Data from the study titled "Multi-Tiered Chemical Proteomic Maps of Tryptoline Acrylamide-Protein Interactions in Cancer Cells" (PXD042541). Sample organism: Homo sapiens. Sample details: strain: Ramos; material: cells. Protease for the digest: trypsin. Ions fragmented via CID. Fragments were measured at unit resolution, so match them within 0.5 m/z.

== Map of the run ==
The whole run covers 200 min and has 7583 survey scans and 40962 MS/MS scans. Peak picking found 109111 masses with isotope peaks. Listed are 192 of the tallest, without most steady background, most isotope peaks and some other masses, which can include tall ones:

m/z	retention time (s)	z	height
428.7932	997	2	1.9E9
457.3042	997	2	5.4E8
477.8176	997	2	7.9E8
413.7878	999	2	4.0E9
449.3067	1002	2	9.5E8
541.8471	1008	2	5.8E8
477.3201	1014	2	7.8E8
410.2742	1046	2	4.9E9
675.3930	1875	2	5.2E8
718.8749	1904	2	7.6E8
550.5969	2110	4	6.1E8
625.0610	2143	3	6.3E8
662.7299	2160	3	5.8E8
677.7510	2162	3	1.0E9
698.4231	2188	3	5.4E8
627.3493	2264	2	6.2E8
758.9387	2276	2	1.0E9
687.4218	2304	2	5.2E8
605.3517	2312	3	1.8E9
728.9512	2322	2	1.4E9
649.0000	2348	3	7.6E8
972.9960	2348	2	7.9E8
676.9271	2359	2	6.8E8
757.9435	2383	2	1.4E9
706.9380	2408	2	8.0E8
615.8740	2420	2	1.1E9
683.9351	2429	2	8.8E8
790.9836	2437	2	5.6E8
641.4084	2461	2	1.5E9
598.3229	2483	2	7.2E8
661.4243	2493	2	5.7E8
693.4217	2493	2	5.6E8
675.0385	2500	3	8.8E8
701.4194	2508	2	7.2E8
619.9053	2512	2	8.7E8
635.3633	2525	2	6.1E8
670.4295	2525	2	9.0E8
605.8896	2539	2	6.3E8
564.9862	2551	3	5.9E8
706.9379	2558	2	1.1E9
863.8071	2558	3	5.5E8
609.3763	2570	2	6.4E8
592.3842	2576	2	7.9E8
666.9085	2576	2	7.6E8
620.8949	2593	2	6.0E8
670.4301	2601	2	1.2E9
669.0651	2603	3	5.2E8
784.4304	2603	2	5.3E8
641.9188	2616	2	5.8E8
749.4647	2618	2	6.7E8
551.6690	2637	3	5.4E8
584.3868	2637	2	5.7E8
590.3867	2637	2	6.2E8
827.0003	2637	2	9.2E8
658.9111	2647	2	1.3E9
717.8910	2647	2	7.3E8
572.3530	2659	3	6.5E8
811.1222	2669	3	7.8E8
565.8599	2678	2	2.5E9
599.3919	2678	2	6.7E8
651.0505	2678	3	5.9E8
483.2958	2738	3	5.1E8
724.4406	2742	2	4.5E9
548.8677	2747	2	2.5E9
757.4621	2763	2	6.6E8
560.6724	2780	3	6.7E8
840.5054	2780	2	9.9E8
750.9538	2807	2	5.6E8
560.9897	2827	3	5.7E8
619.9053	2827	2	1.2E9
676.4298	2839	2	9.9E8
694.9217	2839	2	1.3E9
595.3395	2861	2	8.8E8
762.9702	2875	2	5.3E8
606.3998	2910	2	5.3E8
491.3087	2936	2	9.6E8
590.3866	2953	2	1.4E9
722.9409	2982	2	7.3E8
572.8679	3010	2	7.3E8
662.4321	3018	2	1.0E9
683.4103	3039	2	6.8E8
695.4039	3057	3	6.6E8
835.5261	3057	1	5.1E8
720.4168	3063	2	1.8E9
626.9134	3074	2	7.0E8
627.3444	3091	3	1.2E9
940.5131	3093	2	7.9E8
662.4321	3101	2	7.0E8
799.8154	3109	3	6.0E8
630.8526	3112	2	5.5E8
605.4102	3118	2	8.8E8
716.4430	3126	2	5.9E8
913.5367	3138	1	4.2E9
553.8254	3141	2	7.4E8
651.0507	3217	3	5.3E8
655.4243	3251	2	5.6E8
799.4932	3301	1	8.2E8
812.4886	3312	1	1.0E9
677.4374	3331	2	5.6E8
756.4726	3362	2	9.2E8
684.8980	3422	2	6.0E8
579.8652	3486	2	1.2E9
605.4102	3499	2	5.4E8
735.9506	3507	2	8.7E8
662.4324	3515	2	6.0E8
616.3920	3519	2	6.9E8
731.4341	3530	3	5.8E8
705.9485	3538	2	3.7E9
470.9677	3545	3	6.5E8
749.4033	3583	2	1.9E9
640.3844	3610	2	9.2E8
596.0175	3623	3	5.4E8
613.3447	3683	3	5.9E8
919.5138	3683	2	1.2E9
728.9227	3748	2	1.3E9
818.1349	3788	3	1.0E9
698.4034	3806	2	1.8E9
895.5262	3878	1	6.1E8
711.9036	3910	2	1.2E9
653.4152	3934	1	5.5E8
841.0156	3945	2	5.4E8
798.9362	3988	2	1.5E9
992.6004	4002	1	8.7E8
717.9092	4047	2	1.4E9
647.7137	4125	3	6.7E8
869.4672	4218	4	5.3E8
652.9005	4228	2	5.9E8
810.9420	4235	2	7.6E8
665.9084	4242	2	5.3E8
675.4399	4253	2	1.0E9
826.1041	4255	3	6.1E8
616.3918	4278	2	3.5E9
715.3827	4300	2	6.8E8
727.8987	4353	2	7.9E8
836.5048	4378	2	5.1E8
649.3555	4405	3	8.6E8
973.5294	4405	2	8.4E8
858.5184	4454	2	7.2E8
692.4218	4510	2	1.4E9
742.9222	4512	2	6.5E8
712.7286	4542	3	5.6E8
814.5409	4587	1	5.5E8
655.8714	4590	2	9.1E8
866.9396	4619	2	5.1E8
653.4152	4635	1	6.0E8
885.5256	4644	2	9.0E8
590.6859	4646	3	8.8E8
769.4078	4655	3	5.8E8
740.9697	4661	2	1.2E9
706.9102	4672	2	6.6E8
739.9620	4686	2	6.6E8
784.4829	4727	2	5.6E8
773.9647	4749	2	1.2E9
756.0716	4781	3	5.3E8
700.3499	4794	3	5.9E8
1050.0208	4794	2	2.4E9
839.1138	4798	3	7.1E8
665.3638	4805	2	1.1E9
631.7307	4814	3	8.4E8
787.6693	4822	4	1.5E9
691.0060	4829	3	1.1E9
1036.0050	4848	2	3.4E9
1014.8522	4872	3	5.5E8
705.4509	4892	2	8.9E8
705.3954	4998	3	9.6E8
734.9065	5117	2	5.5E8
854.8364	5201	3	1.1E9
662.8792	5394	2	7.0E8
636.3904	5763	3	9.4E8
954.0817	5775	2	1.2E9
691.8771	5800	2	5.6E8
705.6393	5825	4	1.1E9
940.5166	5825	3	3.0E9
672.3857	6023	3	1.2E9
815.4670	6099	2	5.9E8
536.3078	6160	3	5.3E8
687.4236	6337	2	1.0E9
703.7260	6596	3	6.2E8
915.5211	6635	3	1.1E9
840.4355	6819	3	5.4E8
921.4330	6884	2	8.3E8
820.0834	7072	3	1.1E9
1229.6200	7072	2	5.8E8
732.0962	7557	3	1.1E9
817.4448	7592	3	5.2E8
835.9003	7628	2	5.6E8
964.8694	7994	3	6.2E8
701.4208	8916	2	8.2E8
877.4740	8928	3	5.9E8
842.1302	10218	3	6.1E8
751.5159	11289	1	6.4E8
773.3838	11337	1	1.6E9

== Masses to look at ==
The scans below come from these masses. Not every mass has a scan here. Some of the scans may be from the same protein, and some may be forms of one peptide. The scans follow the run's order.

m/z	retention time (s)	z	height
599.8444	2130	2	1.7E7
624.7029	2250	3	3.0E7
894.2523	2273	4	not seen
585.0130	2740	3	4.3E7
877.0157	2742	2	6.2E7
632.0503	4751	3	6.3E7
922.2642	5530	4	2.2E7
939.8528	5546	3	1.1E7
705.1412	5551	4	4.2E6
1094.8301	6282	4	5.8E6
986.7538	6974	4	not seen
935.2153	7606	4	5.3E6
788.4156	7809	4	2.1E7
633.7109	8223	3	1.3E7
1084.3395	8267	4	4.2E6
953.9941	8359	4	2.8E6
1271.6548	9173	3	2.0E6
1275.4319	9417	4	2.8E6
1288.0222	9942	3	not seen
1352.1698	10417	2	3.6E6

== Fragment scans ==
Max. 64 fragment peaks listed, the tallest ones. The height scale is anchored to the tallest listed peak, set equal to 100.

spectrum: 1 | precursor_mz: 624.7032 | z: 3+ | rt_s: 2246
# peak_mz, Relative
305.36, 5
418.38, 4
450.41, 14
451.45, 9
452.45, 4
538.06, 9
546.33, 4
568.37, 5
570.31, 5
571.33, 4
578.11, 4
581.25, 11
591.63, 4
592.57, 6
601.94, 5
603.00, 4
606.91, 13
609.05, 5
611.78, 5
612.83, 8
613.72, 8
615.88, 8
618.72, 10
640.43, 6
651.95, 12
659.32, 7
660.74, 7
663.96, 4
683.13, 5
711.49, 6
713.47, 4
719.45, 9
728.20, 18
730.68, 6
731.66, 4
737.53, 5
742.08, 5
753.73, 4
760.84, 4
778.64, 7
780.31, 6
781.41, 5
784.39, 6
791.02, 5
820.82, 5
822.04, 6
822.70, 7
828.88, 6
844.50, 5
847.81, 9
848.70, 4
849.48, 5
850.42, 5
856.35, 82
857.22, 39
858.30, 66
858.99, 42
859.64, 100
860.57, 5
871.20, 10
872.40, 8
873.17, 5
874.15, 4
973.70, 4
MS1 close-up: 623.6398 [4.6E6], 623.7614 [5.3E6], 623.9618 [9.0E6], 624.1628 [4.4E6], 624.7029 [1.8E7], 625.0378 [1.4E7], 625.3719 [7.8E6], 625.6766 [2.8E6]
Labelled peaks: y(4)^2 = 450.41 | y(8)^2 = 663.96 | y(9)^2 = 728.20 | b(1) = 418.38 | b(2) = 546.33 | b(3) = 659.32 | b(5) = 844.50 | b(6) = 973.70 | parent-H2O^3 = 618.72
Hits: {"[+304.2071]-IQLANEEYK[+304.2071]R": 0.90}
Protein: Vacuolar ATPase assembly protein VMA12 (VMA12, Q8N511)

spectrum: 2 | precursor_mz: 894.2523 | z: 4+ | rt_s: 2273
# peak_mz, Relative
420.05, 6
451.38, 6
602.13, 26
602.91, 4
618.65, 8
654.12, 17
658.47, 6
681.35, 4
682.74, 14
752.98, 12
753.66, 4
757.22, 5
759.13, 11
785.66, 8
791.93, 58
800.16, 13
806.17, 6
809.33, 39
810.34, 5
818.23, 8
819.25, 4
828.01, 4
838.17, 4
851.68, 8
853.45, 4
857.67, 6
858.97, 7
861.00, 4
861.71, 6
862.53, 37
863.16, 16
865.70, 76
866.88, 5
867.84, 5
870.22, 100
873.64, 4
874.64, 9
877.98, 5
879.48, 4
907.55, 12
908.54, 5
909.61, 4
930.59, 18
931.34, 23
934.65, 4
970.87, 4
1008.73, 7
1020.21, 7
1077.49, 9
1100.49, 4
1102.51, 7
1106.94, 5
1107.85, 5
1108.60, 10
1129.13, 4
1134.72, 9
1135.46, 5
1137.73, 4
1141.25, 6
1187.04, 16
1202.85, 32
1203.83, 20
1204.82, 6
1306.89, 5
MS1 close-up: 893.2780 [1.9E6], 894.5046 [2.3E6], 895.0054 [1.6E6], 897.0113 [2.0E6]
Labelled peaks: y(1) = 451.38 | y(3) = 681.35 | y(5) = 907.55 | y(8) = 1202.85 | y(8)^2 = 602.13 | y(11)^2 = 930.59 | y(15)^2 = 1134.72 | b(6)^2 = 618.65 | b(7) = 1306.89 | b(7)^2 = 654.12 | b(8)^2 = 682.74 | b(14)^2 = 1187.04 | b(14)^3 = 791.93 | b(11)-H3PO4^2 = 809.33 | b(12)-H3PO4^2 = 857.67 | b(14)-H3PO4^2 = 1137.73 | b(14)-H3PO4^3 = 759.13 | parent-H3PO4^4 = 870.22 | y(5) iso1 = 908.54 | y(8) iso1 = 1203.83
Hits: {"[+304.2071]-TK[+304.2071]PTQAAGPSS[+79.9663]PQK[+304.2071]PPTPEETK[+304.2071]": 0.85, "[+304.2071]-TK[+304.2071]PTQAAGPS[+79.9663]SPQK[+304.2071]PPTPEETK[+304.2071]": 0.15}
The site of the modification is ambiguous.
Protein: DNA repair protein XRCC1 (XRCC1, P18887)

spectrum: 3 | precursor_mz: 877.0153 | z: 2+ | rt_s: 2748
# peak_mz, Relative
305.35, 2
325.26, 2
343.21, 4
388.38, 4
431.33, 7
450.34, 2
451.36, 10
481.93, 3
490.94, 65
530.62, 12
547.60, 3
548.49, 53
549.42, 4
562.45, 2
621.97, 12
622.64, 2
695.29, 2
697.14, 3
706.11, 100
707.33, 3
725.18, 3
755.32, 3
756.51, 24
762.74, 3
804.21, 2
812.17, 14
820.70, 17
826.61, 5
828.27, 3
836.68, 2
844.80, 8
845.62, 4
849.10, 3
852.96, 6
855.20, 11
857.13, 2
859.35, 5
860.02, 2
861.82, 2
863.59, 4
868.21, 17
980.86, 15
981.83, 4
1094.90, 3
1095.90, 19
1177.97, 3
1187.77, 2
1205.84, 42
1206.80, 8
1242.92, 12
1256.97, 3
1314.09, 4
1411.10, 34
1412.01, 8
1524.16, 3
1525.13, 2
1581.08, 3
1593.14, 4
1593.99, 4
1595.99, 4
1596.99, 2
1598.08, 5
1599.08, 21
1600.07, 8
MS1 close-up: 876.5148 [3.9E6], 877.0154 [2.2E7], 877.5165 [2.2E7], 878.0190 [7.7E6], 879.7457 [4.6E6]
Labelled peaks: y(1) = 451.36 | y(2) = 548.49 | y(3) = 980.86 | y(4) = 1095.90 | y(5) = 1242.92 | y(5)^2 = 621.97 | y(6) = 1314.09 | y(7) = 1411.10 | y(7)^2 = 706.11 | y(9)^2 = 820.70 | b(3) = 343.21 | b(8) = 1205.84 | y(2)-H2O = 530.62 | b(3)-H2O = 325.26 | b(7)-NH3 = 756.51 | b(8)-H2O = 1187.77 | parent-H2O^2 = 868.21 | y(2) iso1 = 549.42 | y(3) iso1 = 981.83 | b(8) iso1 = 1206.80 | y(7) iso1 = 1412.01
Hits: {"[+42.0106]-AQTPAFDK[+304.2071]PK[+304.2071]": 0.99}
Protein: Adenosine deaminase (ADA, P00813)

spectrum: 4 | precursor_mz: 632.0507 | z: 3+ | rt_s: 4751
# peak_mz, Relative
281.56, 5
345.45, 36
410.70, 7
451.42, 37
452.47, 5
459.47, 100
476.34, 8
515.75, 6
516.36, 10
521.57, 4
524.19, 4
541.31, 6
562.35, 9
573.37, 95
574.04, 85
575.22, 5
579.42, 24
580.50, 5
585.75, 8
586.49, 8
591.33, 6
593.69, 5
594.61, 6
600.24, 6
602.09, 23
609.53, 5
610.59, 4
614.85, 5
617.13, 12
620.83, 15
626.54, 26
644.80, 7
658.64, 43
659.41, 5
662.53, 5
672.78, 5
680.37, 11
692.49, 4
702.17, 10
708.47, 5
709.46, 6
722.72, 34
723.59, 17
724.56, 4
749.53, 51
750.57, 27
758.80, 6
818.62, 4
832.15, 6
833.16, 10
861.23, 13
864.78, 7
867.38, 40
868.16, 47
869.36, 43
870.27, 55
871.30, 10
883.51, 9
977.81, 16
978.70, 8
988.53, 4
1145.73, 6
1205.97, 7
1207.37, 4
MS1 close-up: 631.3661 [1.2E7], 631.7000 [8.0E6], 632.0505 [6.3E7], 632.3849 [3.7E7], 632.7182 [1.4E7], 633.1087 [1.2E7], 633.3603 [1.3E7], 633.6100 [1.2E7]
Labelled peaks: y(1) = 451.42 | y(2) = 579.42 | y(3) = 692.49 | y(4) = 749.53 | y(6) = 977.81 | b(3)^2 = 345.45 | b(5)^2 = 459.47 | b(7) = 1145.73 | b(7)^2 = 573.37 | b(8)^2 = 602.09 | b(9)^2 = 658.64 | b(10)^2 = 722.72 | y(2)-NH3 = 562.35 | y(1) iso1 = 452.47 | y(2) iso1 = 580.50 | y(4) iso1 = 750.57 | y(6) iso1 = 978.70
Hits: {"[+304.2071]-RLDLDIDGLQK[+304.2071]": 0.99}
Protein: Centriolar coiled-coil protein of 110 kDa (CCP110, O43303)

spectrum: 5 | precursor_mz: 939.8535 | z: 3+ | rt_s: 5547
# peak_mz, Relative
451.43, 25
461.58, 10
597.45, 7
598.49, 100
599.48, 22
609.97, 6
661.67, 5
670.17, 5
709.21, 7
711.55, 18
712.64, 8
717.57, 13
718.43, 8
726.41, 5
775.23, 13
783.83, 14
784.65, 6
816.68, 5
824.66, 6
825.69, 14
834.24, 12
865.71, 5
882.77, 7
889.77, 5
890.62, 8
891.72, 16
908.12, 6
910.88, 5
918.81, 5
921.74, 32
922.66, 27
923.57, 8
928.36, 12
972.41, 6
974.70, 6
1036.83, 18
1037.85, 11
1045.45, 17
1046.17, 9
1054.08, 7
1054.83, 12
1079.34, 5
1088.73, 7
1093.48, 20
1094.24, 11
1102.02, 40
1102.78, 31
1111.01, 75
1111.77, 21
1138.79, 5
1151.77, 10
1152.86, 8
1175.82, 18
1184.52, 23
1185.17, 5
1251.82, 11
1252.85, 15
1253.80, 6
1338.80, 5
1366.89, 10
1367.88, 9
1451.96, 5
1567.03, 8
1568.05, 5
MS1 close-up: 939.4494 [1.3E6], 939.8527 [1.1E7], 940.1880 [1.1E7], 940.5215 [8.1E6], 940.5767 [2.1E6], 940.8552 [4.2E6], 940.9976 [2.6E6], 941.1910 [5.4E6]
Labelled peaks: y(1) = 451.43 | y(2) = 598.49 | y(3) = 711.55 | y(4) = 824.66 | y(5) = 921.74 | y(5)^2 = 461.58 | y(6) = 1036.83 | y(7) = 1151.77 | y(8) = 1252.85 | y(9) = 1366.89 | y(11) = 1567.03 | y(12)^2 = 865.71 | b(6) = 974.70 | b(7) = 1088.73 | b(8) = 1251.82 | b(9) = 1338.80 | b(9)^2 = 670.17 | b(10) = 1451.96 | b(10)^2 = 726.41 | b(12)^2 = 834.24 | b(13)^2 = 891.72 | b(16)^2 = 1054.08 | b(17)^2 = 1111.01 | b(18)^2 = 1184.52 | b(10)-H2O^2 = 717.57 | y(11)-H2O^2 or b(11)-NH3^2 = 775.23 | b(11)^2 or y(11)^2 = 783.83 | b(17)-H2O^2 or b(17)-NH3^2 = 1102.02 | y(2) iso1 = 599.48 | y(3) iso1 = 712.64 | y(6) iso1 = 1037.85 | y(7) iso1 = 1152.86 | y(8) iso1 = 1253.80 | y(9) iso1 = 1367.88 | y(11) iso1 = 1568.05
Hits: {"LK[+304.2071]NDQANYSLNTDDPLIFK[+304.2071]": 0.99}
Protein: Adenosine deaminase (ADA, P00813)

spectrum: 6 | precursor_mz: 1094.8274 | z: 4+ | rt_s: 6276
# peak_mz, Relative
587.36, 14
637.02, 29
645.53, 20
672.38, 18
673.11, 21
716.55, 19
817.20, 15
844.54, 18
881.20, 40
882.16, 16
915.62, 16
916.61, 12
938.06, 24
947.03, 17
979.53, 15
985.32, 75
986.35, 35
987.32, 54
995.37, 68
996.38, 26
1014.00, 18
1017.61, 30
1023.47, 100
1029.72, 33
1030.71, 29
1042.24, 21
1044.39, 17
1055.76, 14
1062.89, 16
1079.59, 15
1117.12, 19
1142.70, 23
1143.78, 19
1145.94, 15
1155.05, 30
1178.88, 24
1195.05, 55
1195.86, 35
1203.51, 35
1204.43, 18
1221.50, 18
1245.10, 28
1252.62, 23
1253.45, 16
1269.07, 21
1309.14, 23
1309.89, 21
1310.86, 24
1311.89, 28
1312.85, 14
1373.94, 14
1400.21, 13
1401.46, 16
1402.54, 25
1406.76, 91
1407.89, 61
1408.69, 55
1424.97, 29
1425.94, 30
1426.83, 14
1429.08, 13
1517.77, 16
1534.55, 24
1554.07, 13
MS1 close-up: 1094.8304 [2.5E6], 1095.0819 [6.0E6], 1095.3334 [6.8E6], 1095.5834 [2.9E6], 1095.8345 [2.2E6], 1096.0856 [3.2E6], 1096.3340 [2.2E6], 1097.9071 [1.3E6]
Labelled peaks: y(6) = 645.53 | y(7) = 716.55 | y(8) = 844.54 | y(9) = 915.62 | y(10) = 1029.72 | y(11) = 1142.70 | y(13) = 1310.86 | y(14) = 1424.97 | y(17)^2 = 1044.39 | y(20)^2 = 1195.05 | y(21)^2 = 1252.62 | y(22)^2 = 1309.14 | b(5)^2 = 637.02 | b(9)^2 = 881.20 | b(11)^2 = 995.37 | b(15)^2 = 1203.51 | b(17)^3 = 985.32 | b(22)^3 = 1155.05 | y(11) iso1 = 1143.78 | y(14) iso1 = 1425.94
Hits: {"[+304.2071]-K[+304.2071]IYC[+57.0215]VAC[+57.0215]QELDSDVDK[+304.2071]DNPALNAQAALSQAR": 0.99}
Protein: Protein ZNRD2 (ZNRD2, O60232)

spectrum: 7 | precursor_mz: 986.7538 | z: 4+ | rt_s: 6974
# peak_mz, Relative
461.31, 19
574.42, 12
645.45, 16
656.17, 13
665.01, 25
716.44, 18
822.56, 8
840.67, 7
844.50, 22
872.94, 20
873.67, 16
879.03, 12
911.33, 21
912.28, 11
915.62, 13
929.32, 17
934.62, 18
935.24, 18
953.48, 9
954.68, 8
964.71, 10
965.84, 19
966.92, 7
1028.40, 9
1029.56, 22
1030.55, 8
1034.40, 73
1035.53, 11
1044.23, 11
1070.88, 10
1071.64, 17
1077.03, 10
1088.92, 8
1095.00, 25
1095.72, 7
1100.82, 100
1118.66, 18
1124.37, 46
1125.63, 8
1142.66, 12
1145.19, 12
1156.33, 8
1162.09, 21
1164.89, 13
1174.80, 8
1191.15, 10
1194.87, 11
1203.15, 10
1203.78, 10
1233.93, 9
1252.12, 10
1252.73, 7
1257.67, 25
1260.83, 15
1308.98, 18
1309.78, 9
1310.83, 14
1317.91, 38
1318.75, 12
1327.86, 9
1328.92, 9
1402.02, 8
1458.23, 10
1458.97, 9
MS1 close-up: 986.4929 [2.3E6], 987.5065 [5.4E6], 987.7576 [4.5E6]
Compared with scan 6, this peptide measures about 432.29 Da lighter. Shared peaks include scan 6's y(7), y(8), y(9), y(10), y(11), y(13), y(17)^2 and y(20)^2.
Labelled peaks: y(4) = 461.31 | y(5) = 574.42 | y(6) = 645.45 | y(7) = 716.44 | y(8) = 844.50 | y(9) = 915.62 | y(10) = 1029.56 | y(11) = 1142.66 | y(13) = 1310.83 | y(17)^2 = 1044.23 | y(20)^2 = 1194.87 | b(4) = 840.67 | b(6) = 1071.64 | b(15)^2 = 1203.15 | b(16)^2 = 1260.83 | b(17)^2 = 1317.91 | b(19)^2 = 1402.02 | b(20)^2 = 1458.23 | y(11)-NH3 = 1125.63 | b(4)-H2O or b(11)^2 = 822.56 | y(22)^2 or b(17)-H2O^2 = 1308.98 | y(10) iso1 = 1030.55
Hits: {"[+304.2071]-IYC[+57.0215]VAC[+57.0215]QELDSDVDK[+304.2071]DNPALNAQAALSQAR": 0.99}
Protein: Protein ZNRD2 (ZNRD2, O60232)

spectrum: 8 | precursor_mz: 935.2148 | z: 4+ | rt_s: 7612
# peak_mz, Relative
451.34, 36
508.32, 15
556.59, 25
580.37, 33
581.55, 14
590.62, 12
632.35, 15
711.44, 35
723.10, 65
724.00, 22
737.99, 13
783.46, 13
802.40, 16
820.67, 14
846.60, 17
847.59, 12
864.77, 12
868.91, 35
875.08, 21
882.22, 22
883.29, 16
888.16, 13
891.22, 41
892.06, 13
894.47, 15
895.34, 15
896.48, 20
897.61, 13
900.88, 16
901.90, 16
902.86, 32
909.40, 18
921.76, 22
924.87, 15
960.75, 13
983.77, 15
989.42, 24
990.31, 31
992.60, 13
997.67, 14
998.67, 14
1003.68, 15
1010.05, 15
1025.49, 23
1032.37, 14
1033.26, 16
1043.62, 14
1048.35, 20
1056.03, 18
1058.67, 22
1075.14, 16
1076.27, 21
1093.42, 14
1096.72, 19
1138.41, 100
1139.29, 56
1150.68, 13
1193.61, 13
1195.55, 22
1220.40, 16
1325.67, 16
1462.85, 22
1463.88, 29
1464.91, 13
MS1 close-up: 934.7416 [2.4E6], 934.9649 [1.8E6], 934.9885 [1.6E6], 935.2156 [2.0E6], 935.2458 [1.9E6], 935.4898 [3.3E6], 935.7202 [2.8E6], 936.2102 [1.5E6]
Labelled peaks: none
Hits: unassigned

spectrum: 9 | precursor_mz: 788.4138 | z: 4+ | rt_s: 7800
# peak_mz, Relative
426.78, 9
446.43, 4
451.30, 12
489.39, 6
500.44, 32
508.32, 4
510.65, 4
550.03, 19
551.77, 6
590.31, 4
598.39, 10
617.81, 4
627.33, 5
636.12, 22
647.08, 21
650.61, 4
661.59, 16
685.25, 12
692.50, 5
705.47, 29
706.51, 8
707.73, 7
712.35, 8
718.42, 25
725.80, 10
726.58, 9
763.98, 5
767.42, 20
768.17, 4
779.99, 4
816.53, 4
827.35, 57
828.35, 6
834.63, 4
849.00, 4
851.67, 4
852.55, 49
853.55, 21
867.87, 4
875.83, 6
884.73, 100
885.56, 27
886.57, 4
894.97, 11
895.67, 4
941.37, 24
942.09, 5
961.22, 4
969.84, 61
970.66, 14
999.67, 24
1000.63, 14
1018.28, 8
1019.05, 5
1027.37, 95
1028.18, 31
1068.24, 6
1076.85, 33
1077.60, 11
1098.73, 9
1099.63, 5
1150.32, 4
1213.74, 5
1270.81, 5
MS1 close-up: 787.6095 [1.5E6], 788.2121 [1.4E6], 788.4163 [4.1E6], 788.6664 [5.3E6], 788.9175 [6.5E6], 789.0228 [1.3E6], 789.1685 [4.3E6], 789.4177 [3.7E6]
Labelled peaks: y(4)^2 = 446.43 | y(8)^2 = 661.59 | y(11)^2 = 827.35 | y(12)^2 = 884.73 | y(13)^2 = 941.37 | y(14)^2 = 969.84 | y(14)^3 = 647.08 | y(15)^2 = 1027.37 | y(15)^3 = 685.25 | y(16)^2 = 1076.85 | y(16)^3 = 718.42 | y(17)^2 = 1150.32 | y(17)^3 = 767.42 | b(2) = 489.39 | b(4) = 705.47 | b(5) = 852.55 | b(5)^2 = 426.78 | b(6) = 999.67 | b(7) = 1098.73 | b(7)^2 = 550.03 | b(8) = 1213.74 | b(9) = 1270.81 | b(9)^2 = 636.12 | b(4) iso1 = 706.51 | b(5) iso1 = 853.55 | b(6) iso1 = 1000.63 | b(7) iso1 = 1099.63
Hits: {"[+304.2071]-LASEFFVDGLDSDESTLEHFK[+304.2071]R": 0.99}
Protein: Coiled-coil domain-containing protein 32 (CCDC32, Q9BV29)

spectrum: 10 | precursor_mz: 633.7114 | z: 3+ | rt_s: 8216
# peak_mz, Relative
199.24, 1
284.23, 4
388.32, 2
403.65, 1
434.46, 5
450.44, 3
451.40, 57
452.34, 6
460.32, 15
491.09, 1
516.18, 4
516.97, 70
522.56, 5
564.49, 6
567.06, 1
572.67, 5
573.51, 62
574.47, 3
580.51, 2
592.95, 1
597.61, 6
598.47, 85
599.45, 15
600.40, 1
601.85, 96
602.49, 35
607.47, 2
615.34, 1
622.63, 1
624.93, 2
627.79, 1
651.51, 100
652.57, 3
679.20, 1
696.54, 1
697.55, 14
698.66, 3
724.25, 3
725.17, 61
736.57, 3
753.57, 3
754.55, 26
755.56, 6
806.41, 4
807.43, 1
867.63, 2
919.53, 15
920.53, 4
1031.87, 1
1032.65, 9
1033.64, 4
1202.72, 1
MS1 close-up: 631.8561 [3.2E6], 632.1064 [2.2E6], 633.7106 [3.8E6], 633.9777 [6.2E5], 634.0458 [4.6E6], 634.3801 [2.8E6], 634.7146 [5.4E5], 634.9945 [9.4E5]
Labelled peaks: y(1) = 451.40 | y(2) = 598.47 | y(3) = 697.55 | y(4) = 754.55 | y(5) = 867.63 | b(5) = 806.41 | b(6) = 919.53 | b(6)^2 = 460.32 | b(7) = 1032.65 | b(7)^2 = 516.97 | b(8)^2 = 573.51 | b(9) = 1202.72 | b(9)^2 = 601.85 | b(10)^2 = 651.51 | b(11)^2 = 725.17 | y(2)-H2O = 580.51 | y(4)-H2O = 736.57 | y(1) iso1 = 452.34 | y(2) iso1 = 599.45 | y(3) iso1 = 698.66 | y(4) iso1 = 755.56 | b(5) iso1 = 807.43 | b(6) iso1 = 920.53 | b(7) iso1 = 1033.64
Hits: {"[+304.2071]-DGDDVIIIGVFK[+304.2071]": 0.99}
Protein: Protein disulfide-isomerase A4 (PDIA4, P13667)

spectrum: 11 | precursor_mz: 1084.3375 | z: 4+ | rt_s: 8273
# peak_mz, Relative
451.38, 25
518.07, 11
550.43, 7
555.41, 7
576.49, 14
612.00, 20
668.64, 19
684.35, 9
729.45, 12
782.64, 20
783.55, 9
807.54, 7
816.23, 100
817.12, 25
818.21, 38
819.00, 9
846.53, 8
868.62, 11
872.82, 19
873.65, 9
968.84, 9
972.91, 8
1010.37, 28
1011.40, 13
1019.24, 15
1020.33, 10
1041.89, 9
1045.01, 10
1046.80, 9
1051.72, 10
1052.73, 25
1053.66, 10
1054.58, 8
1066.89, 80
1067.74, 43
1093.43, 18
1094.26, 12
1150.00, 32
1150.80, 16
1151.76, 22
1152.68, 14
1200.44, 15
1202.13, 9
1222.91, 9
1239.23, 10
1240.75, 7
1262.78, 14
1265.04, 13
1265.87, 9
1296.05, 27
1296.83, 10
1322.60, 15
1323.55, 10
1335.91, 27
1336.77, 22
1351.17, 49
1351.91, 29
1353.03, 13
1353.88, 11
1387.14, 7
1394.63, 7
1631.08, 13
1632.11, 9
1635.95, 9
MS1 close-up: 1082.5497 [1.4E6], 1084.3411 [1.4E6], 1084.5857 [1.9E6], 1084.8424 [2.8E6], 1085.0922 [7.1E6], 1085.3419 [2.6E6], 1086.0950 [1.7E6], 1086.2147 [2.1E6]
Labelled peaks: y(1) = 451.38 | y(2) = 550.43 | y(6) = 1041.89 | y(8) = 1240.75 | y(12) = 1631.08 | y(12)^2 = 816.23 | y(13)^2 = 872.82 | y(15)^2 = 972.91 | y(17)^2 = 1045.01 | y(18)^2 = 1093.43 | y(18)^3 = 729.45 | y(19)^2 = 1150.00 | y(20)^2 = 1200.44 | y(21)^2 = 1265.04 | y(22)^2 = 1322.60 | y(23)^2 = 1351.17 | b(6) = 1052.73 | b(7) = 1151.76 | b(9) = 1335.91 | b(12)^2 = 818.21 | b(13)^2 = 846.53 | b(17)-H2O^2 = 1066.89 | b(8) or y(8)-H2O = 1222.91 | b(6) iso1 = 1053.66 | b(9) iso1 = 1336.77 | y(12) iso1 = 1632.11
Hits: {"[+304.2071]-YQQQTVVAIDLAGDETIPGSSLLPGHVQAYQEAVK[+304.2071]": 0.99}
Protein: Adenosine deaminase (ADA, P00813)

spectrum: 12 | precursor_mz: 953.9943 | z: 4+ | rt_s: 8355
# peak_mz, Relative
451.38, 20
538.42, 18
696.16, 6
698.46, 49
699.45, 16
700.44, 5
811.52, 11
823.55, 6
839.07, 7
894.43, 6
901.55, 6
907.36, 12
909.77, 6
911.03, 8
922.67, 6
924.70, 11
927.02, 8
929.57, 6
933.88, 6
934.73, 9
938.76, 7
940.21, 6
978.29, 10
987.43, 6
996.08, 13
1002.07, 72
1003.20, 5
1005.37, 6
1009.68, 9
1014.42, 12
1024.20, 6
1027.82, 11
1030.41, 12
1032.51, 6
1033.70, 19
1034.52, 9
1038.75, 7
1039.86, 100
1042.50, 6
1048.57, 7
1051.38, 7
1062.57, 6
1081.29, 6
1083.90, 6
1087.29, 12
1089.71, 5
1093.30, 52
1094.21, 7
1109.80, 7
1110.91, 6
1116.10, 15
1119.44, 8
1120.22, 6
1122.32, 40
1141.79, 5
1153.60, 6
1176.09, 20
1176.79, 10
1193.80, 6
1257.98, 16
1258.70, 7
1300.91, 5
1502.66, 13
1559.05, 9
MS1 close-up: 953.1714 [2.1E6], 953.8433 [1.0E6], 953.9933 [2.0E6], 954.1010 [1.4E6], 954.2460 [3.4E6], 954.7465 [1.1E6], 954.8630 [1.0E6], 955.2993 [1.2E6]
Labelled peaks: y(1) = 451.38 | y(2) = 538.42 | y(3) = 698.46 | y(4) = 811.52 | y(15)^2 = 1030.41 | b(16)^2 = 1014.42 | b(17)^2 = 1062.57 | b(18)^2 = 1119.44 | b(19)^2 = 1176.09 | b(7)-H2O = 929.57 | b(8)-H2O = 1042.50
Hits: {"[+304.2071]-DNAAVDGISLHLQDIC[+57.0215]PLLYSTDDAIC[+57.0215]SK[+304.2071]": 0.90}
Protein: Nuclear pore complex protein Nup155 (NUP155, O75694)

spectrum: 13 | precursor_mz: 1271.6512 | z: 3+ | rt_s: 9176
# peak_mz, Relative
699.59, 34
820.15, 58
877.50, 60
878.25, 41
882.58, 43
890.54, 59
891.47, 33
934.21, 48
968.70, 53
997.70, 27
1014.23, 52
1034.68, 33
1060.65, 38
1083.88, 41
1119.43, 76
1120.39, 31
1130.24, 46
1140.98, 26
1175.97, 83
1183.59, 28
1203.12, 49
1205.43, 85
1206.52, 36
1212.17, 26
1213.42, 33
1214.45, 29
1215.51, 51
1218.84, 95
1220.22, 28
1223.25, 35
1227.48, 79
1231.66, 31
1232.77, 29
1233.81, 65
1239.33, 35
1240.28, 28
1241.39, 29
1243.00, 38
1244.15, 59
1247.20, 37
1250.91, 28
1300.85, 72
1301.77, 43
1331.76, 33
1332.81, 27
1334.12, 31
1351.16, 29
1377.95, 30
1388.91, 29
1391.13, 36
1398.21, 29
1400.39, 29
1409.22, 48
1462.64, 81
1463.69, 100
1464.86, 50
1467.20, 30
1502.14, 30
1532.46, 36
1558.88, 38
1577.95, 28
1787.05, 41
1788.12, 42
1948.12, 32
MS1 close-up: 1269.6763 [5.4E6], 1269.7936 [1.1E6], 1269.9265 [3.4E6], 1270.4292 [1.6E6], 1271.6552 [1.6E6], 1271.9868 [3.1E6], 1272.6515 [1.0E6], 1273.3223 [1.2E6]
The same neutral mass as scan 12, at another charge, but 14 min later. Shared peaks include that scan's b(16)^2, b(18)^2 and b(19)^2.
Labelled peaks: y(5) = 882.58 | y(6) = 997.70 | y(8) = 1213.42 | y(10) = 1463.69 | y(13) = 1787.05 | y(20)^2 = 1334.12 | y(23)^2 = 1462.64 | b(6) = 890.54 | b(8) = 1060.65 | b(11)^2 = 699.59 | b(13)^2 = 820.15 | b(14)^2 = 877.50 | b(15)^2 = 934.21 | b(16)^2 = 1014.23 | b(18)^2 = 1119.43 | b(19)^2 = 1175.97 | b(22)^2 = 1351.16 | b(25)^2 = 1502.14 | y(9) or b(21)^2 = 1300.85 | b(6) iso1 = 891.47 | y(8) iso1 = 1214.45 | y(10) iso1 = 1464.86 | y(13) iso1 = 1788.12
Hits: {"[+304.2071]-DNAAVDGISLHLQDIC[+57.0215]PLLYSTDDAIC[+57.0215]SK[+304.2071]": 0.99}
Protein: Nuclear pore complex protein Nup155 (NUP155, O75694)

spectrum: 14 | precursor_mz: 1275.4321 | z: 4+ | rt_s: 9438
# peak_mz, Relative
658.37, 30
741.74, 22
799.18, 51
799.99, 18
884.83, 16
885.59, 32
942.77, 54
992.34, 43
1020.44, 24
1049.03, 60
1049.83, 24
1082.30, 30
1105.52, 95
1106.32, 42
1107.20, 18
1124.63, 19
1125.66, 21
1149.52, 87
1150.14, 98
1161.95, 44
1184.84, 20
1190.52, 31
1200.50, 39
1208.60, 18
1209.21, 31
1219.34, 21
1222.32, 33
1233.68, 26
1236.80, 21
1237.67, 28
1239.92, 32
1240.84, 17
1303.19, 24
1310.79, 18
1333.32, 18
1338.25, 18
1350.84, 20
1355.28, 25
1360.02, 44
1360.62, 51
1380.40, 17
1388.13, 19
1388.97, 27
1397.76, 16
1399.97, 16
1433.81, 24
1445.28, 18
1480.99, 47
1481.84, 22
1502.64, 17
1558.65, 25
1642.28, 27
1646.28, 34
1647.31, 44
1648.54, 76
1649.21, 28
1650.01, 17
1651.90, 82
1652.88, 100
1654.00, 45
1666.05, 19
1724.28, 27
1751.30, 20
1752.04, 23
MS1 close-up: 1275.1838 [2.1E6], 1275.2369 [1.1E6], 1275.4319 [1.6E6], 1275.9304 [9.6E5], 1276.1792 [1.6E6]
Labelled peaks: y(6) = 658.37 | y(14) = 1651.90 | y(18)^2 = 1020.44 | y(19)^2 = 1236.80 | y(21)^2 = 1360.02 | y(29)^2 = 1751.30 | b(7)^2 = 741.74 | b(8)^2 = 799.18 | b(11)^2 = 942.77 | b(15)^2 = 1161.95 | b(16)^2 = 1190.52 | b(17)^2 = 1239.92 | b(21)^3 = 1082.30 | b(22)^2 = 1666.05 | b(23)^3 = 1149.52 | b(10)-NH3 = 1752.04 | b(12)^2 or y(17)^2 = 992.34 | y(22)^2 or y(32)^3 = 1388.13 | y(14) iso1 = 1652.88
Hits: {"[+304.2071]-QVQEFLK[+304.2071]DGDDVIIIGVFK[+304.2071]GESDPAYQQYQDAANNLR via the M+2 peak": 0.40, "[+304.2071]-Q[+0.9840]VQEFLK[+304.2071]DGDDVIIIGVFK[+304.2071]GESDPAYQQYQDAANNLR via the M+1 peak": 0.30, "[+304.2071]-QVQ[+0.9840]EFLK[+304.2071]DGDDVIIIGVFK[+304.2071]GESDPAYQQYQDAANNLR via the M+1 peak": 0.25}
The 1 Da shift has two readings: isotope or deamidation.
Protein: Protein disulfide-isomerase A4 (PDIA4, P13667)

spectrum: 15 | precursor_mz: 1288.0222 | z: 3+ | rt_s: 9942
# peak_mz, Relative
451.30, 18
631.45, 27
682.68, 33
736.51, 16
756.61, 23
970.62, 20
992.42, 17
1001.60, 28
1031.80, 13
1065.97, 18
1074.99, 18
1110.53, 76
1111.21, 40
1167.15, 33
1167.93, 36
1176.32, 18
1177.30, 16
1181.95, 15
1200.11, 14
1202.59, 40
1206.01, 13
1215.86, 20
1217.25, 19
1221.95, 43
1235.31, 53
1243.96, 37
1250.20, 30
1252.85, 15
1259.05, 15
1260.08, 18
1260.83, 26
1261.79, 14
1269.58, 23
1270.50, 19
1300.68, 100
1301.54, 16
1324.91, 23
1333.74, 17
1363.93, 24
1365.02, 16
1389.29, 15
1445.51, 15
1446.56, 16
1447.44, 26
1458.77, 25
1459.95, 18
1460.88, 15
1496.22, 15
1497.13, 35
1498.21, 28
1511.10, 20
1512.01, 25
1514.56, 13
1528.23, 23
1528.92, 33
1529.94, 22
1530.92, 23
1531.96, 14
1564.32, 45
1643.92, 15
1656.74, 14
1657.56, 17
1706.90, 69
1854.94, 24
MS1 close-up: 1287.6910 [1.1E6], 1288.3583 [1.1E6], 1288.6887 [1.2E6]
Labelled peaks: y(1) = 451.30 | y(4) = 736.51 | y(6) = 970.62 | y(10) = 1458.77 | y(18)^2 = 1176.32 | b(7) = 1363.93 | b(7)^2 = 682.68 | b(8) = 1511.10 | b(13)^2 = 1074.99 | b(14)^2 = 1110.53 | b(15)^2 = 1167.15 | b(16)^2 = 1202.59 | b(17)^2 = 1260.08 | b(20)^2 = 1446.56 | b(21)^2 = 1528.23 | b(24)^2 = 1656.74 | b(7) iso1 = 1365.02 | y(10) iso1 = 1459.95
Hits: {"[+304.2071]-VLEVAK[+304.2071]DFPEYTFAIADEEDYAGEVK[+304.2071] via the M+1 peak": 0.80, "anything else": 0.20}
Protein: Protein disulfide-isomerase A4 (PDIA4, P13667), if the peptide is right

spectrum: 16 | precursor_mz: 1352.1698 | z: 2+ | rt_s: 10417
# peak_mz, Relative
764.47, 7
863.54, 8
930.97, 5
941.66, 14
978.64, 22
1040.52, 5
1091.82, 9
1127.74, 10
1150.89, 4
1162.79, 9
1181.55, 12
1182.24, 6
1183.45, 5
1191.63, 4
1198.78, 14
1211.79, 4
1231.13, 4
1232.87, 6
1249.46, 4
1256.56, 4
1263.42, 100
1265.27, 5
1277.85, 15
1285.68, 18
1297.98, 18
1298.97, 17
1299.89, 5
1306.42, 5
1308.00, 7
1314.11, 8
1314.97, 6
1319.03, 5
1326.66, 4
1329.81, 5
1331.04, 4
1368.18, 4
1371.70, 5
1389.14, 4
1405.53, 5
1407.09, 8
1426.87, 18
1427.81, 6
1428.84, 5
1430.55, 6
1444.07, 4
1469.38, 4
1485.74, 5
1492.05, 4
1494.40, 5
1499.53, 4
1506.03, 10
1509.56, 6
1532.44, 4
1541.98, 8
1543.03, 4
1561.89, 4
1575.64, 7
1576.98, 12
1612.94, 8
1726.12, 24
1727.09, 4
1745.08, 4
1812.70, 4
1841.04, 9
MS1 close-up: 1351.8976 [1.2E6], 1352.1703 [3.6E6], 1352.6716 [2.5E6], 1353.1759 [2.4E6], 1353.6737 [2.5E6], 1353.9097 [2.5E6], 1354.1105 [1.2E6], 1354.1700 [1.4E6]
Labelled peaks: y(7) = 941.66 | y(9) = 1127.74 | y(10) = 1198.78 | y(11) = 1297.98 | y(12) = 1426.87 | y(13) = 1541.98 | y(14) = 1612.94 | y(15) = 1726.12 | y(16) = 1841.04 | b(4) = 764.47 | b(6) = 978.64 | b(7) = 1091.82 | b(8) = 1162.79 | b(9) = 1277.85 | b(11) = 1506.03 | b(12) = 1576.98 | b(14)-H2O = 1745.08 | y(11) iso1 = 1298.97 | y(12) iso1 = 1427.81 | y(13) iso1 = 1543.03 | y(15) iso1 = 1727.09
Hits: {"[+304.2071]-GC[+57.0215]ELVDLADEVASVYQSYQPR": 0.99}
Protein: Mitochondrial antiviral-signaling protein (MAVS, Q7Z434)

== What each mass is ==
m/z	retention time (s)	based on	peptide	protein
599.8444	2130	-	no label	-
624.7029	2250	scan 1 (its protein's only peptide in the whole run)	[+304.2071]-IQLANEEYK[+304.2071]R	VMA12 (rests on one peptide)
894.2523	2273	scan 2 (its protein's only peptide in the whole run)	[+304.2071]-TK[+304.2071]PTQAAGPSS[+79.9663]PQK[+304.2071]PPTPEETK[+304.2071] (site uncertain)	XRCC1 (rests on one peptide)
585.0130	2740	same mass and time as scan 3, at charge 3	[+42.0106]-AQTPAFDK[+304.2071]PK[+304.2071]	ADA
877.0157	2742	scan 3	[+42.0106]-AQTPAFDK[+304.2071]PK[+304.2071]	ADA
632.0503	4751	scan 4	[+304.2071]-RLDLDIDGLQK[+304.2071]	CCP110
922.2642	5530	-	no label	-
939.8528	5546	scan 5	LK[+304.2071]NDQANYSLNTDDPLIFK[+304.2071]	ADA
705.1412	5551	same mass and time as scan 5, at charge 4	LK[+304.2071]NDQANYSLNTDDPLIFK[+304.2071]	ADA
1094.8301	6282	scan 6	[+304.2071]-K[+304.2071]IYC[+57.0215]VAC[+57.0215]QELDSDVDK[+304.2071]DNPALNAQAALSQAR	ZNRD2
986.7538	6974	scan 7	[+304.2071]-IYC[+57.0215]VAC[+57.0215]QELDSDVDK[+304.2071]DNPALNAQAALSQAR	ZNRD2
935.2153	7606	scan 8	no label	-
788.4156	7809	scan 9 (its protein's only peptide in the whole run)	[+304.2071]-LASEFFVDGLDSDESTLEHFK[+304.2071]R	CCDC32 (rests on one peptide)
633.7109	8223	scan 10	[+304.2071]-DGDDVIIIGVFK[+304.2071]	PDIA4
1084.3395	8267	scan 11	[+304.2071]-YQQQTVVAIDLAGDETIPGSSLLPGHVQAYQEAVK[+304.2071]	ADA
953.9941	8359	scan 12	[+304.2071]-DNAAVDGISLHLQDIC[+57.0215]PLLYSTDDAIC[+57.0215]SK[+304.2071]	NUP155
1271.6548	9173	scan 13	[+304.2071]-DNAAVDGISLHLQDIC[+57.0215]PLLYSTDDAIC[+57.0215]SK[+304.2071]	NUP155
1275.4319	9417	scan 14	[+304.2071]-QVQEFLK[+304.2071]DGDDVIIIGVFK[+304.2071]GESDPAYQQYQDAANNLR via the M+2 peak (uncertain)	PDIA4
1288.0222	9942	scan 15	[+304.2071]-VLEVAK[+304.2071]DFPEYTFAIADEEDYAGEVK[+304.2071] via the M+1 peak (uncertain)	PDIA4, if the peptide is right
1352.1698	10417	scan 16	[+304.2071]-GC[+57.0215]ELVDLADEVASVYQSYQPR	MAVS

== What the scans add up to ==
- Scans 3, 5 and 11: 3 peptides of Adenosine deaminase (ADA, P00813). These scans cover residues 2-11, 172-206 and 283-301 of its 363 residues.
- Scans 6 and 7: 2 peptides of Protein ZNRD2 (ZNRD2, O60232). These scans cover residues 67-97 of its 199 residues.
- Scans 10 and 14: 2 peptides of Protein disulfide-isomerase A4 (PDIA4, P13667). These scans cover residues 295-331 of its 645 residues. Scan 15 may belong here too.